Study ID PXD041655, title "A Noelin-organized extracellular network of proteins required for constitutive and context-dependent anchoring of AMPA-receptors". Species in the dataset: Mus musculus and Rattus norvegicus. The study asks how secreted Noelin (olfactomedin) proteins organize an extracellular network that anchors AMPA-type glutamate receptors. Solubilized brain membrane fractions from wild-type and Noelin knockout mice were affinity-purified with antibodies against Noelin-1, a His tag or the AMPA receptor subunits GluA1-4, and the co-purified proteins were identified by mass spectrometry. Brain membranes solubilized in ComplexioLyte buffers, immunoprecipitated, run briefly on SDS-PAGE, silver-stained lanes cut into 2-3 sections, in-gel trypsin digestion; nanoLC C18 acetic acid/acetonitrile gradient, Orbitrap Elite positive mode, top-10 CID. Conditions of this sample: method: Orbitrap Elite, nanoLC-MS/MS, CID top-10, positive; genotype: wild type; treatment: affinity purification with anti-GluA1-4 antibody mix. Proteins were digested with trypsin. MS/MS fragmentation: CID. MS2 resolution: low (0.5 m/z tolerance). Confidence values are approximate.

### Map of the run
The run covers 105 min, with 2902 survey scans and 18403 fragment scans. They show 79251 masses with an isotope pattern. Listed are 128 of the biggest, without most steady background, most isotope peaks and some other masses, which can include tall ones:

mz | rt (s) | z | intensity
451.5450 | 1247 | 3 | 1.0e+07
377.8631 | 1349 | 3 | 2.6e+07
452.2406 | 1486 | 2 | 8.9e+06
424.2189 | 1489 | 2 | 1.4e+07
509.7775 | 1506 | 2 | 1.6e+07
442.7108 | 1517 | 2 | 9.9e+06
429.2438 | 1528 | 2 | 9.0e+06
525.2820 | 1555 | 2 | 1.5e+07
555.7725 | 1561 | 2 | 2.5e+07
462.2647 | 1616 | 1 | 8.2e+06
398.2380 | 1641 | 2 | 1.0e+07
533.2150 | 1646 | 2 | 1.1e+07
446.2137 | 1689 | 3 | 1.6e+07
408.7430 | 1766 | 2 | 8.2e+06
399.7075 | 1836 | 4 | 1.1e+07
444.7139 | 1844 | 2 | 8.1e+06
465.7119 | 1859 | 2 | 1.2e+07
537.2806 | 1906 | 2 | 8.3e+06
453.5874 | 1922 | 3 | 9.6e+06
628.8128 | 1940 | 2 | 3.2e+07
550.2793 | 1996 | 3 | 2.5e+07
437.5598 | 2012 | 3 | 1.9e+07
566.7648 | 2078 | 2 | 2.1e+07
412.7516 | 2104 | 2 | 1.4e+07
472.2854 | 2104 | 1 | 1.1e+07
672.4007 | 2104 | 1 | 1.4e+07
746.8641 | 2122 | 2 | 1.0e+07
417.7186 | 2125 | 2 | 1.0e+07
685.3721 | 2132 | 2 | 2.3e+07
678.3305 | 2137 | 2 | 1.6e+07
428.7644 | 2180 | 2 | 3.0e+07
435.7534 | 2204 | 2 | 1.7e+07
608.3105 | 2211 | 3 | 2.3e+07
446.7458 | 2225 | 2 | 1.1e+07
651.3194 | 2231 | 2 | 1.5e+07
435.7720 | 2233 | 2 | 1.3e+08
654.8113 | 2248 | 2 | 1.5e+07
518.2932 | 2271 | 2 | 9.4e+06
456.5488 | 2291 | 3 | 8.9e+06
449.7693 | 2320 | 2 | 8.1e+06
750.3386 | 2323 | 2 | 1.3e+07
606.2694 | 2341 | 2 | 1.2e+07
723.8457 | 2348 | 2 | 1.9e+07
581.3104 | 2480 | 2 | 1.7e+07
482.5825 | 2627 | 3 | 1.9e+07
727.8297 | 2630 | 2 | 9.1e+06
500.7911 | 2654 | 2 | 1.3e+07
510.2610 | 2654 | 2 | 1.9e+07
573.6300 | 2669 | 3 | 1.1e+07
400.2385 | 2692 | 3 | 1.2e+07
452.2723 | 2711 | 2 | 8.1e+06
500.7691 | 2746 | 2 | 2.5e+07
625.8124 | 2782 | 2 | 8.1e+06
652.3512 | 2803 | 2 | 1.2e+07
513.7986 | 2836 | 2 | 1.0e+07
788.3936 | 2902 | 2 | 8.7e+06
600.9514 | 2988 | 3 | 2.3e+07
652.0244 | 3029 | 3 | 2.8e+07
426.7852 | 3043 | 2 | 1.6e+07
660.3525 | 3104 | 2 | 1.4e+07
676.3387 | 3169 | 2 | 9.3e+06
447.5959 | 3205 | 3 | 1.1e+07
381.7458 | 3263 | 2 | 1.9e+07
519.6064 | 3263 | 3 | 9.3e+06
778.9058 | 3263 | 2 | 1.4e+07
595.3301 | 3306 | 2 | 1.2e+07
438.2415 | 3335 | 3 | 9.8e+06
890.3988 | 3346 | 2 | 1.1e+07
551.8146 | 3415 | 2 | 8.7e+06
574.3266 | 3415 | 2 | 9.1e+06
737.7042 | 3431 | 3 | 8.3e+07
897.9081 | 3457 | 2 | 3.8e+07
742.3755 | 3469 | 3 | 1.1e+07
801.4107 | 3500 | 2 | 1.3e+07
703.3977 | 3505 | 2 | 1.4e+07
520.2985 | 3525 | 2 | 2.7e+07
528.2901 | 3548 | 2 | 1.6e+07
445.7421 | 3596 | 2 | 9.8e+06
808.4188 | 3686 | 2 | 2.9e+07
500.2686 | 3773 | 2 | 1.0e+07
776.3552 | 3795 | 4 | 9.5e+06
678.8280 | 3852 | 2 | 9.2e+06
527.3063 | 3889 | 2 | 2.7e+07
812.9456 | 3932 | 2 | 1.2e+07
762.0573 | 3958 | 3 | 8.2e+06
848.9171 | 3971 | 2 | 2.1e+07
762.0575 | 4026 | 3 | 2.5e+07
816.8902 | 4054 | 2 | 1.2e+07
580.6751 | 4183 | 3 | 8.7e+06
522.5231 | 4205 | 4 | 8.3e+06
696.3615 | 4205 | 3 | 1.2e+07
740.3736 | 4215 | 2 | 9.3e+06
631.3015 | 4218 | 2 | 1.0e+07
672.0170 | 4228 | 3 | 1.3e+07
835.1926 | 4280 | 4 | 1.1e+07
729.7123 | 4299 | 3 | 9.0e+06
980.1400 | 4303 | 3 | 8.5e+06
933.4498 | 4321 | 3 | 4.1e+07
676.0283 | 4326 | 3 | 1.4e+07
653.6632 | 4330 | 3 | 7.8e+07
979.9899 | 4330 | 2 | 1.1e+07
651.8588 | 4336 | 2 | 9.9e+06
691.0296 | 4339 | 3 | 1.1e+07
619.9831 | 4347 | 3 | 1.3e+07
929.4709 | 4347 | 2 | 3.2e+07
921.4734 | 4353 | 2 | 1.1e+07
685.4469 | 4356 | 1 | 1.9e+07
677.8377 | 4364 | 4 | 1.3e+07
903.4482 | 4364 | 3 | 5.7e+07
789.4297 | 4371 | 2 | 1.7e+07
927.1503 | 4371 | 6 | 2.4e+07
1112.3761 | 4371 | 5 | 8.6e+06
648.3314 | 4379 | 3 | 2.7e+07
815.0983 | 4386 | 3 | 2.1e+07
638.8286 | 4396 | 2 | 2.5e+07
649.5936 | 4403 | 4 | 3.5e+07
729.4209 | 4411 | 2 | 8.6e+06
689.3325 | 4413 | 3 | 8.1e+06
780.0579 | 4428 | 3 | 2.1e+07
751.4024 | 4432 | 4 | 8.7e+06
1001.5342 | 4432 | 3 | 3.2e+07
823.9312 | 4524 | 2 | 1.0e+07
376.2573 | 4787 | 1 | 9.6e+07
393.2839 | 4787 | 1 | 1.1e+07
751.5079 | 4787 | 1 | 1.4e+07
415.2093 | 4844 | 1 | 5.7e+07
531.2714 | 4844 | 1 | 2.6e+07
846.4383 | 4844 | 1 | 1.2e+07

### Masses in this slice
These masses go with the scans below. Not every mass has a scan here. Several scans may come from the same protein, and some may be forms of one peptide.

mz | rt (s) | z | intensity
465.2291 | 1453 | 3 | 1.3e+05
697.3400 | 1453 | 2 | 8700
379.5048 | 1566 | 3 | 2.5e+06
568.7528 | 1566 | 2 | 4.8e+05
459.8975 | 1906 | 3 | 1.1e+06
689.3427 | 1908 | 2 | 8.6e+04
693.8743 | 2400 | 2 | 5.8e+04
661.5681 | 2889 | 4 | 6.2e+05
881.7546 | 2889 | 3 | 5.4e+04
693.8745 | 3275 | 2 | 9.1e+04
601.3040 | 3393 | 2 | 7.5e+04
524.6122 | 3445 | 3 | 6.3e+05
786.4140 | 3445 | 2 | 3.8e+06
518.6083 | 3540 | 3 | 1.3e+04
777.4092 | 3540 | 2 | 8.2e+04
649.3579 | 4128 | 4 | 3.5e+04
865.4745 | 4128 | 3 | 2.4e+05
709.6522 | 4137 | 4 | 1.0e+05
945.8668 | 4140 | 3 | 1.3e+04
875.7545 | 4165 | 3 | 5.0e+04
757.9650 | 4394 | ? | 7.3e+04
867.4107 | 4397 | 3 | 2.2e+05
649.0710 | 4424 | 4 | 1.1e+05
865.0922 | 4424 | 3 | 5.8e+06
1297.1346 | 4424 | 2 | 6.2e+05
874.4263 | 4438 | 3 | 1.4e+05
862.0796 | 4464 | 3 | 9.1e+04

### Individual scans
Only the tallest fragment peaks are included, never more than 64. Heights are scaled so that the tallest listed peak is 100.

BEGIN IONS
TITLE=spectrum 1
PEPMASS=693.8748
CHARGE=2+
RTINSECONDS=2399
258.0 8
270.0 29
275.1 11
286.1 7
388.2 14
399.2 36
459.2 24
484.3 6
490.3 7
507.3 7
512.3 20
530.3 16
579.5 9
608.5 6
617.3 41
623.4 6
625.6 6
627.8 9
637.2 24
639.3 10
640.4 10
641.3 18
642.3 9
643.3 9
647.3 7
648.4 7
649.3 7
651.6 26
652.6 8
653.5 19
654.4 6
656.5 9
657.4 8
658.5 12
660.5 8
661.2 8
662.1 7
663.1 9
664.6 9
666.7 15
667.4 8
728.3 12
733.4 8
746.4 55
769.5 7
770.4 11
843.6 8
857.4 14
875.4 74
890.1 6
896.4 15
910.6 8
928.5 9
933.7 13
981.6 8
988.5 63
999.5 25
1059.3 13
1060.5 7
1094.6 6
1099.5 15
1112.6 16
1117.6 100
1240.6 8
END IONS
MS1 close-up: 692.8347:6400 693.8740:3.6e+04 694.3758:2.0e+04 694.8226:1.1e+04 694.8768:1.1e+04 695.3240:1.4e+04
Assignment: LK[+27.9949]ELEESAAIQK
Reliability: 75%
Competing matches: [+27.9949]-LKELEESAAIQK [15%]
Protein: Monoacylglycerol lipase ABHD6 (Abhd6, Q8R2Y0)
Marked peaks for the leading candidate: y2-NH3 258.0, b2 270.0, y2 275.1, y3 388.2, b3 399.2, y4 459.2, a4 484.3, b4 512.3, y5 530.3, y6 617.3, b5-H2O 623.4, b5 641.3, b5 M+1 642.3, y7-H2O 728.3, y7 746.4, b6 770.4, b7 857.4, y8 875.4, b8 928.5, b9-H2O 981.6, y9 988.5, b9 999.5, b10-H2O 1094.6, y10-H2O 1099.5, b10 1112.6, y10 1117.6, b11 1240.6

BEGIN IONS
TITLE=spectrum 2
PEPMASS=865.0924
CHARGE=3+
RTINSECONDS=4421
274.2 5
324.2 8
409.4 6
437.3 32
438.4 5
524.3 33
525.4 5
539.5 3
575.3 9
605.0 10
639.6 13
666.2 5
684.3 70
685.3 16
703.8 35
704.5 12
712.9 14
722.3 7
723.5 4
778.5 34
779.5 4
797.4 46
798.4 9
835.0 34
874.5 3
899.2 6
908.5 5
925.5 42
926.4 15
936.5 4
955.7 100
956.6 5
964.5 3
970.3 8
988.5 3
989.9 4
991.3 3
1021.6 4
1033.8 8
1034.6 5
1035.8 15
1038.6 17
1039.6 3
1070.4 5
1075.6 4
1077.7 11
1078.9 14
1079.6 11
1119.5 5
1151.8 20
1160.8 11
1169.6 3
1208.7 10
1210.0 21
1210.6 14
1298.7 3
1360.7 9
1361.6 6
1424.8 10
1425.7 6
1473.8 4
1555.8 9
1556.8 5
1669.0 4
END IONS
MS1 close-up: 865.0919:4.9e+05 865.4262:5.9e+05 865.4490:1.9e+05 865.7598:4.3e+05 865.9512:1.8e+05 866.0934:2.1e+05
Assignment: IPLIPSTPEEMSEMLQLC[+57.0215]SYVR
Reliability: 99%
Protein: Monoacylglycerol lipase ABHD6 (Abhd6, Q8R2Y0)
Marked peaks: y2 274.2, b3 324.2, a4 409.4, y3 437.3, y3 M+1 438.4, y4 524.3, y4 M+1 525.4, b11²⁺ 605.0, b12-H2O²⁺ 639.6, y5 684.3, y5 M+1 685.3, b13-H2O²⁺ 703.8, b7-H2O 704.5, b13²⁺ 712.9, b14²⁺ 778.5, y6 797.4, y6 M+1 798.4, b15²⁺ 835.0, b16²⁺ 899.2, y7-NH3 908.5, y7 925.5, y7 M+1 926.4, y15²⁺ 936.5, b17²⁺ 955.7, b18²⁺ 1035.8, y8 1038.6, y8 M+1 1039.6, b10 1077.7, y18²⁺ or b19²⁺ 1078.9, b20-H2O²⁺ 1151.8, b20²⁺ 1160.8, y9 1169.6, b11 1208.7, b21²⁺ 1210.0, y10 1298.7, b13 1424.8, b13 M+1 1425.7, b14 1555.8, b14 M+1 1556.8, b15 1669.0

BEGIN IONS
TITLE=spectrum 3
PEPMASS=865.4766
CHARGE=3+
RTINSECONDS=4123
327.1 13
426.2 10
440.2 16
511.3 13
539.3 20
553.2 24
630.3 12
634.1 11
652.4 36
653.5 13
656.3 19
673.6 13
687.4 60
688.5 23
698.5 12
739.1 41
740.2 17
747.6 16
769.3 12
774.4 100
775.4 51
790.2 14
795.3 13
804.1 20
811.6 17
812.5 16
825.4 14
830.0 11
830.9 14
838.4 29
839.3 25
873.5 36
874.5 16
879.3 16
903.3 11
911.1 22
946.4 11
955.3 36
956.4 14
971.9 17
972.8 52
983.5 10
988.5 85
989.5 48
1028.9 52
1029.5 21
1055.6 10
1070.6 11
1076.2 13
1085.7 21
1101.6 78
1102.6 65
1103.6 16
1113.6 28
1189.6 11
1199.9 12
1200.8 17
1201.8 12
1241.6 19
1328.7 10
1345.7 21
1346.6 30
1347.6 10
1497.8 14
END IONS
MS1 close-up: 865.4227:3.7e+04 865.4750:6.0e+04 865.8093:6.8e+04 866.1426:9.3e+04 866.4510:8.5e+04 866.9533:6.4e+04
Assignment: VPTQIIWGKQDQVLDVSGADILAK
Reliability: 99%
Protein: Monoacylglycerol lipase ABHD6 (Abhd6, Q8R2Y0)
Marked peaks: b4 426.2, a5 511.3, b5 539.3, y6 630.3, b11²⁺ 634.1, b6 652.4, b6 M+1 653.5, y7 687.4, y7 M+1 688.5, b13²⁺ 747.6, y8 774.4, y8 M+1 775.4, b14²⁺ 804.1, b7 838.4, y9 873.5, y9 M+1 874.5, y17²⁺ 879.3, b16²⁺ 911.1, y18²⁺ 971.9, b18²⁺ 983.5, y10 988.5, y10 M+1 989.5, y19²⁺ 1028.9, b20²⁺ or y20-H2O²⁺ 1076.2, y11 1101.6, y11 M+1 1102.6, b22²⁺ 1189.6, y22²⁺ 1199.9, y12 1200.8, y12 M+1 1201.8, y13 1328.7

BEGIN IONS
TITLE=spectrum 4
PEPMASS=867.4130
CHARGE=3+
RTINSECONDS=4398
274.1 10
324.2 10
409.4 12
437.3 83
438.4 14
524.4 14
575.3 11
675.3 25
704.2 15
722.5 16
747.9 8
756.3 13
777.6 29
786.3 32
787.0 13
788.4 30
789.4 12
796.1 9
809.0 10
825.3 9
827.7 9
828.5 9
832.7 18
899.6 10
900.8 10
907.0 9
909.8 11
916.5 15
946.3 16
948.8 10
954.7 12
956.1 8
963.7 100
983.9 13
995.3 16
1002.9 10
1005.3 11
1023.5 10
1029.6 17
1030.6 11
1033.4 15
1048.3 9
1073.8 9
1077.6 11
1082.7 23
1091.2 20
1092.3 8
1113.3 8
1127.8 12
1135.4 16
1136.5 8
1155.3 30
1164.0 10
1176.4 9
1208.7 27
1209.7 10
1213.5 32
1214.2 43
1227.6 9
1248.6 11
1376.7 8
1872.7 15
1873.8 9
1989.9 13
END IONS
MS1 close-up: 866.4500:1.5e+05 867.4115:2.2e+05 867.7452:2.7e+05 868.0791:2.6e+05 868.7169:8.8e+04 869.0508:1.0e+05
Against scan 2, the neutral mass is about 6.96 Da heavier. Recurring here: scan 2's b3, b10, b11, y2, y3 and y4. Shifted by that mass, divided by the ion's charge: scan 2's b20²⁺ to 1164.0, b21²⁺ to 1213.5, y9 to 1176.4.
Assignment: IPLIPSTPEEMSEM[+15.9949]LQLC[+47.9847]SYVR
Reliability: 80%
Competing matches: IPLIPSTPEEM[+15.9949]SEMLQLC[+47.9847]SYVR [10%]
Protein: Monoacylglycerol lipase ABHD6 (Abhd6, Q8R2Y0)
Marked peaks for the leading candidate: y2 274.1, b3 324.2, a4 409.4, y3 437.3, y3 M+1 438.4, y4 524.4, y5 675.3, b7 722.5, b14-H2O²⁺ 777.6, b14²⁺ 786.3, y6 788.4, y6 M+1 789.4, b16²⁺ 907.0, y7 916.5, b17-H2O²⁺ 954.7, b17²⁺ 963.7, y8 1029.6, y8 M+1 1030.6, b19-H2O²⁺ or y18-H2O²⁺ 1073.8, b10 1077.6, b19²⁺ or y18²⁺ 1082.7, b20-H2O²⁺ 1155.3, b20²⁺ 1164.0, y9 1176.4, b11 1208.7, b11 M+1 1209.7, b21²⁺ 1213.5

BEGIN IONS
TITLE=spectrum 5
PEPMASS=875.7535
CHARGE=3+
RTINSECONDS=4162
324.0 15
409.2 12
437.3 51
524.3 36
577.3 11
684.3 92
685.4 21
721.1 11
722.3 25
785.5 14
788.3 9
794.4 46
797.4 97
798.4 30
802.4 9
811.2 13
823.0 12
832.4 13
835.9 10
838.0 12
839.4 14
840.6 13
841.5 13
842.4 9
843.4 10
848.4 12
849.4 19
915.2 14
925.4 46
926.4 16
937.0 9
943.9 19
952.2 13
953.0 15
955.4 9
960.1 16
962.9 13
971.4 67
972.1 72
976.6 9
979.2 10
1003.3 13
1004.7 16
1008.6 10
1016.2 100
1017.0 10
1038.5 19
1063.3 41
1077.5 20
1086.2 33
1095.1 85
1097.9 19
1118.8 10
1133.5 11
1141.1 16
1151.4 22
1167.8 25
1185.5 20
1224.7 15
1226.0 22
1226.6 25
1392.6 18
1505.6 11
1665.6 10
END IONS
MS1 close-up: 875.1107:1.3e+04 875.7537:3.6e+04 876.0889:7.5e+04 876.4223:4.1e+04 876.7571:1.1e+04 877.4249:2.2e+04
Relative to scan 2, the neutral mass is about 31.98 Da heavier. Recurring here: that scan's b10, y4, y5, y6, y7 and y8. Moved by the same mass, divided by the ion's charge: that scan's b14²⁺ to 794.4, b16²⁺ to 915.2, b17²⁺ to 971.4, b21²⁺ to 1226.0.
Assignment: IPLIPSTPEEM[+15.9949]SEM[+15.9949]LQLC[+57.0215]SYVR
Reliability: 99%
Protein: Monoacylglycerol lipase ABHD6 (Abhd6, Q8R2Y0)
Marked peaks: b4 or y3 437.3, y4 524.3, y5 684.3, y5 M+1 685.4, b13²⁺ 721.1, b7 722.3, b14-H2O²⁺ 785.5, b14²⁺ 794.4, y6 797.4, y6 M+1 798.4, y13²⁺ 839.4, b16²⁺ 915.2, y7 925.4, y7 M+1 926.4, b17²⁺ 971.4, y16²⁺ 1003.3, y8 1038.5, b10 1077.5, b19-H2O²⁺ or y18-H2O²⁺ 1086.2, y18²⁺ or b19²⁺ 1095.1, y19²⁺ 1151.4, y9 1185.5, b11 1224.7, b21²⁺ 1226.0

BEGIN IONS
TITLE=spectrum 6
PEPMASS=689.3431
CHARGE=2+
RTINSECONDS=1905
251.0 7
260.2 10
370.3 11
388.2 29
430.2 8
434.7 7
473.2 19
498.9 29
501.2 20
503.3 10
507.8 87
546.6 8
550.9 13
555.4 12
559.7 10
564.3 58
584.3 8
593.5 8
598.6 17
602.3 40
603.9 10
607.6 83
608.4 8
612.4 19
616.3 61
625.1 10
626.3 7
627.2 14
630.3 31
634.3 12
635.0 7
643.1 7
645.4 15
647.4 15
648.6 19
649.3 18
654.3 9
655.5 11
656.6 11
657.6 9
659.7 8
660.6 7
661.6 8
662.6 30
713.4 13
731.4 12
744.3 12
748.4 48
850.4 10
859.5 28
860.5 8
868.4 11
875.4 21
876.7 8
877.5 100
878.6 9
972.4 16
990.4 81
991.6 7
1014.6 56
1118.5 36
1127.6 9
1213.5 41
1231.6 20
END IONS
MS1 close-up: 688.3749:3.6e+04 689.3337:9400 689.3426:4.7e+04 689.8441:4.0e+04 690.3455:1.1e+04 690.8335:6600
Assignment: YSLHENMDKIK
Reliability: 99%
Protein: Monoacylglycerol lipase ABHD6 (Abhd6, Q8R2Y0)
Marked peaks: b2 251.0, y2 260.2, y3-H2O 370.3, y3 388.2, a4 473.2, b4 501.2, y4 503.3, y8²⁺ 507.8, y9²⁺ 564.3, b10²⁺ 616.3, b5 630.3, y5 634.3, y6-NH3 731.4, b6 744.3, y6 748.4, y7-H2O 859.5, y7-H2O M+1 860.5, b7 875.4, y7 877.5, y7 M+1 878.6, b8-H2O 972.4, b8 990.4, b8 M+1 991.6, y8 1014.6, b9 1118.5, y9 1127.6, b10-H2O 1213.5, b10 1231.6

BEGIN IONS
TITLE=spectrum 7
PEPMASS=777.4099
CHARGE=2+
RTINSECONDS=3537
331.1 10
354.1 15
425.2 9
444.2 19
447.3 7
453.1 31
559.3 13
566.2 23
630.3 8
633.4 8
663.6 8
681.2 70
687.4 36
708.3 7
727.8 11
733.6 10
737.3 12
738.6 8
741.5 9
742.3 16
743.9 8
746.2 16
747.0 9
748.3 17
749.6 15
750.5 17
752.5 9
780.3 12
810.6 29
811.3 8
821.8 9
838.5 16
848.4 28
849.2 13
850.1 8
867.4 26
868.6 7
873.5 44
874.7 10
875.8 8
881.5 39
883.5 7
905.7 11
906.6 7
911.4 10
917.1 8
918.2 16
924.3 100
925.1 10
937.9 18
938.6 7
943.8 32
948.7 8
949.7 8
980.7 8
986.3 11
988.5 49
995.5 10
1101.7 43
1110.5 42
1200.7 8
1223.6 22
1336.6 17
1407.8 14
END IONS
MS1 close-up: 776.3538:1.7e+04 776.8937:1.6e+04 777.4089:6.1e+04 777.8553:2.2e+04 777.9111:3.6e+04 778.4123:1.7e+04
Against scan 3, this peptide measures about 1040.60 Da lighter. The peaks in common include that scan's y6, y7, y9, y10, y11 and y12.
Assignment: QD[-18.0106]QVLDVSGADILAK
Reliability: 85%
Protein: Monoacylglycerol lipase ABHD6 (Abhd6, Q8R2Y0)
Marked peaks: y3 331.1, b3 354.1, a4 425.2, y4 444.2, b4 453.1, y5 559.3, b5 566.2, y6 630.3, b6 681.2, y7 687.4, b7 780.3, b8 867.4, b8 M+1 868.6, y9 873.5, y9 M+1 874.7, b9 924.3, y10 988.5, b10 995.5, y11 1101.7, b11 1110.5, y12 1200.7, b12 1223.6, b13 1336.6, b14 or y14-H2O 1407.8

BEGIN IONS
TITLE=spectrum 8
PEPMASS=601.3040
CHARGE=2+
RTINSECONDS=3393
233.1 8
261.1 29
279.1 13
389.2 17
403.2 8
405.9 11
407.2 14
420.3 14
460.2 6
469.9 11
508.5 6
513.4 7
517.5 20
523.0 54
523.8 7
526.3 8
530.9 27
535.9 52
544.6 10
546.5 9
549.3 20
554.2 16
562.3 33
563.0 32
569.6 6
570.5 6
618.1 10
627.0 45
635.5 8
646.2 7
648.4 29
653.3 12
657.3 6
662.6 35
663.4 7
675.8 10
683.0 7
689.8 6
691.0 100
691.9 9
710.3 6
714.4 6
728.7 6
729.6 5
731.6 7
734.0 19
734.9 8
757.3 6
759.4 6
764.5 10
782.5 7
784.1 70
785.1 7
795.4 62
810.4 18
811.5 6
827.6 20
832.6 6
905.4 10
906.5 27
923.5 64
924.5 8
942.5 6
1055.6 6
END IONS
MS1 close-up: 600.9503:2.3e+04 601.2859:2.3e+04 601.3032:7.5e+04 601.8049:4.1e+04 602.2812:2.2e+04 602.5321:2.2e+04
Assignment: [+27.9949]-IHQFVEC[+57.0215]LK
Reliability: 75%
Protein: Monoacylglycerol lipase ABHD6 (Abhd6, Q8R2Y0), if the peptide is right
Marked peaks: b2-H2O 261.1, b2 279.1, b3-H2O 389.2, y3-NH3 403.2, b3 407.2, y3 420.3, a4 526.3, y8²⁺ 530.9, y4 549.3, b4 554.2, b5-H2O 635.5, y5 648.4, b5 653.3, b6-H2O 764.5, b6 782.5, y6 795.4, y7-H2O 905.4, y7-NH3 906.5, y7 923.5, b7 942.5, b8 1055.6

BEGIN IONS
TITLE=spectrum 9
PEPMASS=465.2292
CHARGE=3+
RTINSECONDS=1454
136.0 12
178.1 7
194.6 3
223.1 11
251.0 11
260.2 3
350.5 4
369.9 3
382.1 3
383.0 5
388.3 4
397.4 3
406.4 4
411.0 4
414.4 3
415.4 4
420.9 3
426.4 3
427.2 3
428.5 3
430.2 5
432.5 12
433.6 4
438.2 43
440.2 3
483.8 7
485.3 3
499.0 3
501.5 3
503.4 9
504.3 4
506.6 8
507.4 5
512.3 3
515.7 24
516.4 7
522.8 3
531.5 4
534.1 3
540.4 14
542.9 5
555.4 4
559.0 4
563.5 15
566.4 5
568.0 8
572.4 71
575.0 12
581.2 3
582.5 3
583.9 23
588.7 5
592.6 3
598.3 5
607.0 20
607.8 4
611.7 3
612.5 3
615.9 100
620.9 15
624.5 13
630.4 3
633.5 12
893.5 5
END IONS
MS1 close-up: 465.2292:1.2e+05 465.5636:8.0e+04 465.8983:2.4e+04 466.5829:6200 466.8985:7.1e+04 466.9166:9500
Relative to scan 6, this peptide measures about 15.99 Da heavier. Shared peaks include that scan's b5, y2, y3 and y4. Shifted by that mass, divided by the ion's charge: scan 6's b10²⁺ to 624.5, y7 to 893.5, y8²⁺ to 515.7, y9²⁺ to 572.4.
Assignment: YSLHENM[+15.9949]DKIK
Reliability: 99%
Protein: Monoacylglycerol lipase ABHD6 (Abhd6, Q8R2Y0)
Marked peaks: Y immonium 136.0, a2 223.1, b2 or b4²⁺ 251.0, y2 260.2, y3 388.3, y4-H2O 485.3, y4 503.4, y4 M+1 504.3, y8²⁺ 515.7, y9-H2O²⁺ 563.5, b9²⁺ 568.0, y9²⁺ 572.4, y10-H2O²⁺ 607.0, y10²⁺ 615.9, b10²⁺ 624.5, b5 630.4, y7 893.5

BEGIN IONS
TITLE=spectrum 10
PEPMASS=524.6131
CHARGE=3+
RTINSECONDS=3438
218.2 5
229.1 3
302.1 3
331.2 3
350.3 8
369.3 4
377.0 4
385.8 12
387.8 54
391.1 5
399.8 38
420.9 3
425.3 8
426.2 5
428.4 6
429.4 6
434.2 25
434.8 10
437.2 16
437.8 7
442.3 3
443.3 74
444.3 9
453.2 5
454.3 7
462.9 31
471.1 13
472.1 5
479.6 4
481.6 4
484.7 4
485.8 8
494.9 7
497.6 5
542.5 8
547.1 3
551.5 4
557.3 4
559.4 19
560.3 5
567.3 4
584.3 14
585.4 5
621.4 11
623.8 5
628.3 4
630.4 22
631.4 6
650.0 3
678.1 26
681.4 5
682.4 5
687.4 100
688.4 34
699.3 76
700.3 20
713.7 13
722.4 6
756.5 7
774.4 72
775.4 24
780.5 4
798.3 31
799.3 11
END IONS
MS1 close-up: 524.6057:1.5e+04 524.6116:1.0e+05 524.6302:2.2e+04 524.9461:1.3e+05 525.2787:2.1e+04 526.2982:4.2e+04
Against scan 7, the neutral mass is about 18.01 Da heavier. Recurring here: scan 7's y3, y4, y5, y6 and y7. Shifted by that mass: that scan's b4 to 471.1, b5 to 584.3, b6 to 699.3, b7 to 798.3.
Assignment: QDQVLDVSGADILAK
Reliability: 99%
Protein: Monoacylglycerol lipase ABHD6 (Abhd6, Q8R2Y0)
Marked peaks: y2 218.2, y3 331.2, y8²⁺ 387.8, b7²⁺ 399.8, b8-H2O²⁺ 434.2, y9²⁺ 437.2, b8²⁺ 443.3, y4 444.3, b4-H2O 453.2, b9-H2O²⁺ 462.9, b4 471.1, b4 M+1 472.1, y5 559.4, y5 M+1 560.3, b5 584.3, b5 M+1 585.4, b12²⁺ 621.4, y6 630.4, y6 M+1 631.4, b13²⁺ 678.1, y7 687.4, y7 M+1 688.4, b6 699.3, b6 M+1 700.3, b14²⁺ or y14-H2O²⁺ 713.7, y14²⁺ 722.4, y8 774.4, y8 M+1 775.4, b7 798.3, b7 M+1 799.3

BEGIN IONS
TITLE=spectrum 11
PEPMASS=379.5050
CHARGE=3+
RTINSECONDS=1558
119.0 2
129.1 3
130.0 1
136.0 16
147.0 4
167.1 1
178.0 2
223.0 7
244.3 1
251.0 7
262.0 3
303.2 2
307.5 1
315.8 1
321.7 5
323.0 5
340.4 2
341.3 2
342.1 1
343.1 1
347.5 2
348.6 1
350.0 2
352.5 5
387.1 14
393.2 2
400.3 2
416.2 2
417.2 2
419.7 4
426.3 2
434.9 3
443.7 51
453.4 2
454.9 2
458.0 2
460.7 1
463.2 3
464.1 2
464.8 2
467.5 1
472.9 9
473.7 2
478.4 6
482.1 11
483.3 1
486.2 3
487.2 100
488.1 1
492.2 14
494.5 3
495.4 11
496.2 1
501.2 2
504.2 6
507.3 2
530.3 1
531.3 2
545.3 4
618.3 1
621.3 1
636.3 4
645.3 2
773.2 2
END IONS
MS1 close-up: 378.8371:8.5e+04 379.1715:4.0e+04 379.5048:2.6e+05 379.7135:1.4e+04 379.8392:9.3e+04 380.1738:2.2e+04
Compared with scan 6, the neutral mass is about 241.18 Da lighter. Shared peaks include scan 6's b4. Shifted by that mass, divided by the ion's charge: scan 6's b10²⁺ to 495.4 (b8²⁺ here), y3 to 147.0 (y1 here), y4 to 262.0 (y2 here), y5 to 393.2 (y3 here), y6 to 507.3 (y4 here).
Assignment: YSLHENMDK
Reliability: 99%
Protein: Monoacylglycerol lipase ABHD6 (Abhd6, Q8R2Y0)
Marked peaks: y1-H2O 129.1, Y immonium 136.0, y1 147.0, a2 223.0, y2 262.0, y6²⁺ 387.1, y3 393.2, y7²⁺ 443.7, y8²⁺ 487.2, b8²⁺ 495.4, b4 501.2, y4 507.3, y5 636.3

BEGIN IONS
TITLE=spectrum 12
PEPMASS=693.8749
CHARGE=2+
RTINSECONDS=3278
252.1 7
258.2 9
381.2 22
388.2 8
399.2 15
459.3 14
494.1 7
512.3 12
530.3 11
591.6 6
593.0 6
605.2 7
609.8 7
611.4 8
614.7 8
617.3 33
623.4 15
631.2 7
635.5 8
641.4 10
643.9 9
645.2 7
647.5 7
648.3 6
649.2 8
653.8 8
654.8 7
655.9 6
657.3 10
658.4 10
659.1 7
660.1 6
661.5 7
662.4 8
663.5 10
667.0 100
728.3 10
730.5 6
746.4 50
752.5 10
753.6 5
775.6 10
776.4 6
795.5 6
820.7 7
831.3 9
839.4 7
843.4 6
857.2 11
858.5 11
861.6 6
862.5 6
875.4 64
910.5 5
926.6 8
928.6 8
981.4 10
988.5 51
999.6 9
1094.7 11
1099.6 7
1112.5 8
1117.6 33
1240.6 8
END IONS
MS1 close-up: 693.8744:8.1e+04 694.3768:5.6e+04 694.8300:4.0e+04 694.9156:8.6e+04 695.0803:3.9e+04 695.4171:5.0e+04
Assignment: [+27.9949]-LKELEESAAIQK
Reliability: 55%
Competing matches: LK[+27.9949]ELEESAAIQK [35%]
Protein: Monoacylglycerol lipase ABHD6 (Abhd6, Q8R2Y0)
Marked peaks for the leading candidate: b2-H2O 252.1, y2-NH3 258.2, b3-H2O 381.2, y3 388.2, b3 399.2, y4 459.3, b4 512.3, y5 530.3, y6 617.3, b5-H2O or y11²⁺ 623.4, b5 641.4, y7 746.4, b7-H2O 839.4, y8 875.4, b8-H2O 910.5, b8 928.6, b9-H2O 981.4, y9 988.5, b9 999.6, y10-H2O 1099.6, b10 1112.5, y10 1117.6, b11 1240.6

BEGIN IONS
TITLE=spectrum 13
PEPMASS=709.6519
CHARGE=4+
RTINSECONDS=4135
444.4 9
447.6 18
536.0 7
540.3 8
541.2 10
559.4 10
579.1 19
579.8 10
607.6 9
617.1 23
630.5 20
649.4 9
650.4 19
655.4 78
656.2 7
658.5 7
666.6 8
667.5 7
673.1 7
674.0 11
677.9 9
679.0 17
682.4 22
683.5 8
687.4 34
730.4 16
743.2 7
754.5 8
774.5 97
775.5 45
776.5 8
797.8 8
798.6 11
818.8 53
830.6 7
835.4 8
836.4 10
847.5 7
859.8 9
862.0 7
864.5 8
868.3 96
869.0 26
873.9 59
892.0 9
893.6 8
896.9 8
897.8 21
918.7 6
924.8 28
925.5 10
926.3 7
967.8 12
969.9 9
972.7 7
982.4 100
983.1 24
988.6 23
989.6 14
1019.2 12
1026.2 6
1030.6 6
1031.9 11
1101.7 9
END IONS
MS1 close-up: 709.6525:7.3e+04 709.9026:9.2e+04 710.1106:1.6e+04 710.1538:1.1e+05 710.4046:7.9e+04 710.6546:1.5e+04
Against scan 3, this peptide measures about 241.17 Da heavier. Recurring here: that scan's y6, y7, y8, y10 and y11. Moved by the same mass, divided by the ion's charge: that scan's b4 to 667.5 (b6 here), b6 to 893.6 (b8 here), b11²⁺ to 754.5 (b13²⁺ here), b13²⁺ to 868.3 (b15²⁺ here), b14²⁺ to 924.8 (b16²⁺ here).
Assignment: IKVPTQIIWGKQDQVLDVSGADILAK
Reliability: 99%
Protein: Monoacylglycerol lipase ABHD6 (Abhd6, Q8R2Y0)
Marked peaks: y4 444.4, b8²⁺ 447.6, y5 559.4, y6 630.5, b6-H2O 649.4, b6-NH3 650.4, b17³⁺ 655.4, b6 667.5, y7 687.4, b13²⁺ 754.5, y8 774.5, y8 M+1 775.5, b14²⁺ 818.8, b15²⁺ 868.3, b24³⁺ 873.9, b8 893.6, b16²⁺ 924.8, b17²⁺ 982.4, y10 988.6, y10 M+1 989.6, b18²⁺ 1031.9, y11 1101.7

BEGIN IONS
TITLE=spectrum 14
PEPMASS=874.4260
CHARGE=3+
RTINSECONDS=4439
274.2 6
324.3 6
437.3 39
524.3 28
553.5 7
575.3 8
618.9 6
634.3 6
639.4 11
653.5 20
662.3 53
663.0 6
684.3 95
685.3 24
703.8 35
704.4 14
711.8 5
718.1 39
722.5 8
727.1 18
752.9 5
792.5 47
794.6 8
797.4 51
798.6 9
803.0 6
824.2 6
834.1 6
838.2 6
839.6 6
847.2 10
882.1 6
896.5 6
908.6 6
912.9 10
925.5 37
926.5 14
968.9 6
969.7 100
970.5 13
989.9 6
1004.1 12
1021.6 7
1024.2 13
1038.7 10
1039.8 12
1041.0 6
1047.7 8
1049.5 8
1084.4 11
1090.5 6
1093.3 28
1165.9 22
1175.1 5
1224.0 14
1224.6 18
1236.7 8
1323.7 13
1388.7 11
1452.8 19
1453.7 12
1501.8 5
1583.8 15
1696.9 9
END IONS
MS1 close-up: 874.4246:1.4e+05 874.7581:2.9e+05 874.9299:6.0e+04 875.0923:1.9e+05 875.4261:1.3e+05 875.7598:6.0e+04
Assignment: IPLIPSTPEEMS[+27.9949]EMLQLC[+57.0215]SYVR
Reliability: 45%
Competing matches: IPLIPS[+27.9949]TPEEMSEMLQLC[+57.0215]SYVR [15%]; IPLIPST[+27.9949]PEEMSEMLQLC[+57.0215]SYVR [10%]
Protein: Monoacylglycerol lipase ABHD6 (Abhd6, Q8R2Y0), if the peptide is right
Marked peaks for the leading candidate: y2 274.2, b3 324.3, y3 or b4 437.3, y4 524.3, b12-H2O²⁺ 653.5, b12²⁺ 662.3, y5 684.3, y5 M+1 685.3, b7-H2O 704.4, b13-H2O²⁺ 718.1, b7 722.5, b13²⁺ 727.1, b14²⁺ 792.5, y6 797.4, y6 M+1 798.6, b16²⁺ 912.9, y7 925.5, y7 M+1 926.5, b17²⁺ 969.7, y8 1038.7, b18²⁺ 1049.5, b19²⁺ or y18²⁺ 1093.3, b21²⁺ 1224.0, b12 1323.7, b13 1452.8, b13 M+1 1453.7, b14 1583.8, b15 1696.9

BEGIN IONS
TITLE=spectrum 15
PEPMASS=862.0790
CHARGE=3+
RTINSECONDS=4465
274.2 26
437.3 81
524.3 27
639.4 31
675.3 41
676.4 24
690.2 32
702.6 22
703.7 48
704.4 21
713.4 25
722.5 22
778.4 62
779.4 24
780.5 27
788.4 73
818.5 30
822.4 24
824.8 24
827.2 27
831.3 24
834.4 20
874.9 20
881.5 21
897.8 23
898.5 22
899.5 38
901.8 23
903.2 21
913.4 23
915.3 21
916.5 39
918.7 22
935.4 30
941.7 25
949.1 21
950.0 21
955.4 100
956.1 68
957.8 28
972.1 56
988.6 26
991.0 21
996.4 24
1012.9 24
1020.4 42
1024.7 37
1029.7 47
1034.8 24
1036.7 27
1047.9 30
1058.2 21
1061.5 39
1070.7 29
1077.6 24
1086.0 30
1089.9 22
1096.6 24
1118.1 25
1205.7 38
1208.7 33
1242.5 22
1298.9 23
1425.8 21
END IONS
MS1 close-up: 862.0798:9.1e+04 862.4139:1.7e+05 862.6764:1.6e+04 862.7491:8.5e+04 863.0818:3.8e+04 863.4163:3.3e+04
Relative to scan 2, this peptide measures about 9.04 Da lighter. The peaks in common include scan 2's b10, b11, b14²⁺, b17²⁺, y2, y3 and y4. Shifted by that mass, divided by the ion's charge: that scan's b21²⁺ to 1205.7, y5 to 675.3, y6 to 788.4, y7 to 916.5, y8 to 1029.7.
Assignment: IPLIPSTPEEMSEMLQLC[+47.9847]SYVR
Reliability: 90%
Protein: Monoacylglycerol lipase ABHD6 (Abhd6, Q8R2Y0)
Marked peaks: y2 274.2, y3 437.3, y4 524.3, b12-H2O²⁺ 639.4, y5 675.3, b7 722.5, b14²⁺ 778.4, y6 788.4, y7-H2O 898.5, y7 916.5, b17²⁺ 955.4, y8 1029.7, b10 1077.6, b21²⁺ 1205.7, b11 1208.7

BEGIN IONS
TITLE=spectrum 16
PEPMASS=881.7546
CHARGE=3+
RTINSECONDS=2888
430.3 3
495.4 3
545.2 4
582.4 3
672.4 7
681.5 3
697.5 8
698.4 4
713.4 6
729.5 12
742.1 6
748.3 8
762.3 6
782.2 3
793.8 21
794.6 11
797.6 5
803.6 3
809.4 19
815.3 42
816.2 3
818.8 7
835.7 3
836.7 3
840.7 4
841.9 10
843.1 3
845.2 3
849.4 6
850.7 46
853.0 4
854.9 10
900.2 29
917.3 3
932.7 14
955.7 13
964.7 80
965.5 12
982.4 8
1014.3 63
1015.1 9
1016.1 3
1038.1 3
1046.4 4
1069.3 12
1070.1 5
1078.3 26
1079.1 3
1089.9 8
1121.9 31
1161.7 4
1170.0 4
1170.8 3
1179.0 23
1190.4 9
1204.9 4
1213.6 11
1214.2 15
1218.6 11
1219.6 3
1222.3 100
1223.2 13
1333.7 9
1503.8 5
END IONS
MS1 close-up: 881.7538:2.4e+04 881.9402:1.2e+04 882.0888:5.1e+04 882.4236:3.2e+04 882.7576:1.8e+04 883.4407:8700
Assignment: SISNSQVEVLENC[+57.0215]GHSVVM[+15.9949]ERPR
Reliability: 99%
Protein: Monoacylglycerol lipase ABHD6 (Abhd6, Q8R2Y0)
Marked peaks: y8²⁺ 495.4, y11²⁺ 672.4, y12²⁺ 729.5, y19³⁺ 748.3, y13²⁺ 793.8, y6 803.6, y21³⁺ 815.3, y14-NH3²⁺ or y14-H2O²⁺ 841.9, b8 845.2, y14²⁺ 850.7, y15²⁺ 900.2, y16-H2O²⁺ 955.7, y16²⁺ 964.7, y17²⁺ 1014.3, y18-H2O²⁺ 1069.3, y18²⁺ 1078.3, y19²⁺ 1121.9, y20²⁺ 1179.0, y21-NH3²⁺ or y21-H2O²⁺ 1213.6, y21²⁺ 1222.3

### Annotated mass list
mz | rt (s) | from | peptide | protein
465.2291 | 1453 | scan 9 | YSLHENM[+15.9949]DKIK | Abhd6
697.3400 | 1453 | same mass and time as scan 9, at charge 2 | YSLHENM[+15.9949]DKIK | Abhd6
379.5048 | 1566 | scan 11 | YSLHENMDK | Abhd6
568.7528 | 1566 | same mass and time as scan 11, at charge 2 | YSLHENMDK | Abhd6
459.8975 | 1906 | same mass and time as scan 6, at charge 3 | YSLHENMDKIK | Abhd6
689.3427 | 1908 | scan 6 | YSLHENMDKIK | Abhd6
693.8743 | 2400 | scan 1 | LK[+27.9949]ELEESAAIQK (site uncertain) | Abhd6
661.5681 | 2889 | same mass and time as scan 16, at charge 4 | SISNSQVEVLENC[+57.0215]GHSVVM[+15.9949]ERPR | Abhd6
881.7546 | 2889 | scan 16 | SISNSQVEVLENC[+57.0215]GHSVVM[+15.9949]ERPR | Abhd6
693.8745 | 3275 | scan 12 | [+27.9949]-LKELEESAAIQK (site uncertain) | Abhd6
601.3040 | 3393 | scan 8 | [+27.9949]-IHQFVEC[+57.0215]LK (uncertain) | Abhd6, if the peptide is right
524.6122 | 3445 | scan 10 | QDQVLDVSGADILAK | Abhd6
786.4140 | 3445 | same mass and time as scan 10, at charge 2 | QDQVLDVSGADILAK | Abhd6
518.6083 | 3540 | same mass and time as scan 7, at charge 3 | QD[-18.0106]QVLDVSGADILAK | Abhd6
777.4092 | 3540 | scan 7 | QD[-18.0106]QVLDVSGADILAK | Abhd6
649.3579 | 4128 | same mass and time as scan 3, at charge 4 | VPTQIIWGKQDQVLDVSGADILAK | Abhd6
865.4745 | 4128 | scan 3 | VPTQIIWGKQDQVLDVSGADILAK | Abhd6
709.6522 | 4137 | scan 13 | IKVPTQIIWGKQDQVLDVSGADILAK | Abhd6
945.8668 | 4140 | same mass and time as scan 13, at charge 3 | IKVPTQIIWGKQDQVLDVSGADILAK | Abhd6
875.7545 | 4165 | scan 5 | IPLIPSTPEEM[+15.9949]SEM[+15.9949]LQLC[+57.0215]SYVR | Abhd6
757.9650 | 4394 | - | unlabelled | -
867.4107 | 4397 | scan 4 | IPLIPSTPEEMSEM[+15.9949]LQLC[+47.9847]SYVR (site uncertain) | Abhd6
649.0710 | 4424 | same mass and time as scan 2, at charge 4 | IPLIPSTPEEMSEMLQLC[+57.0215]SYVR | Abhd6
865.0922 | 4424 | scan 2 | IPLIPSTPEEMSEMLQLC[+57.0215]SYVR | Abhd6
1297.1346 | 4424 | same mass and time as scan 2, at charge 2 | IPLIPSTPEEMSEMLQLC[+57.0215]SYVR | Abhd6
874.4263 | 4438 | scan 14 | IPLIPSTPEEMS[+27.9949]EMLQLC[+57.0215]SYVR (only a guess) | Abhd6, if the peptide is right
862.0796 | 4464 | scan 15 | IPLIPSTPEEMSEMLQLC[+47.9847]SYVR | Abhd6

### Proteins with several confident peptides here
- Scans 1, 2, 3, 4, 5, 6, 7, 9, 10, 11, 12, 13, 15 and 16: 8 peptides of Monoacylglycerol lipase ABHD6 (Abhd6, Q8R2Y0). These scans cover residues 188-221 and 257-314 of its 336 residues. Scans 8 and 14 may belong here too.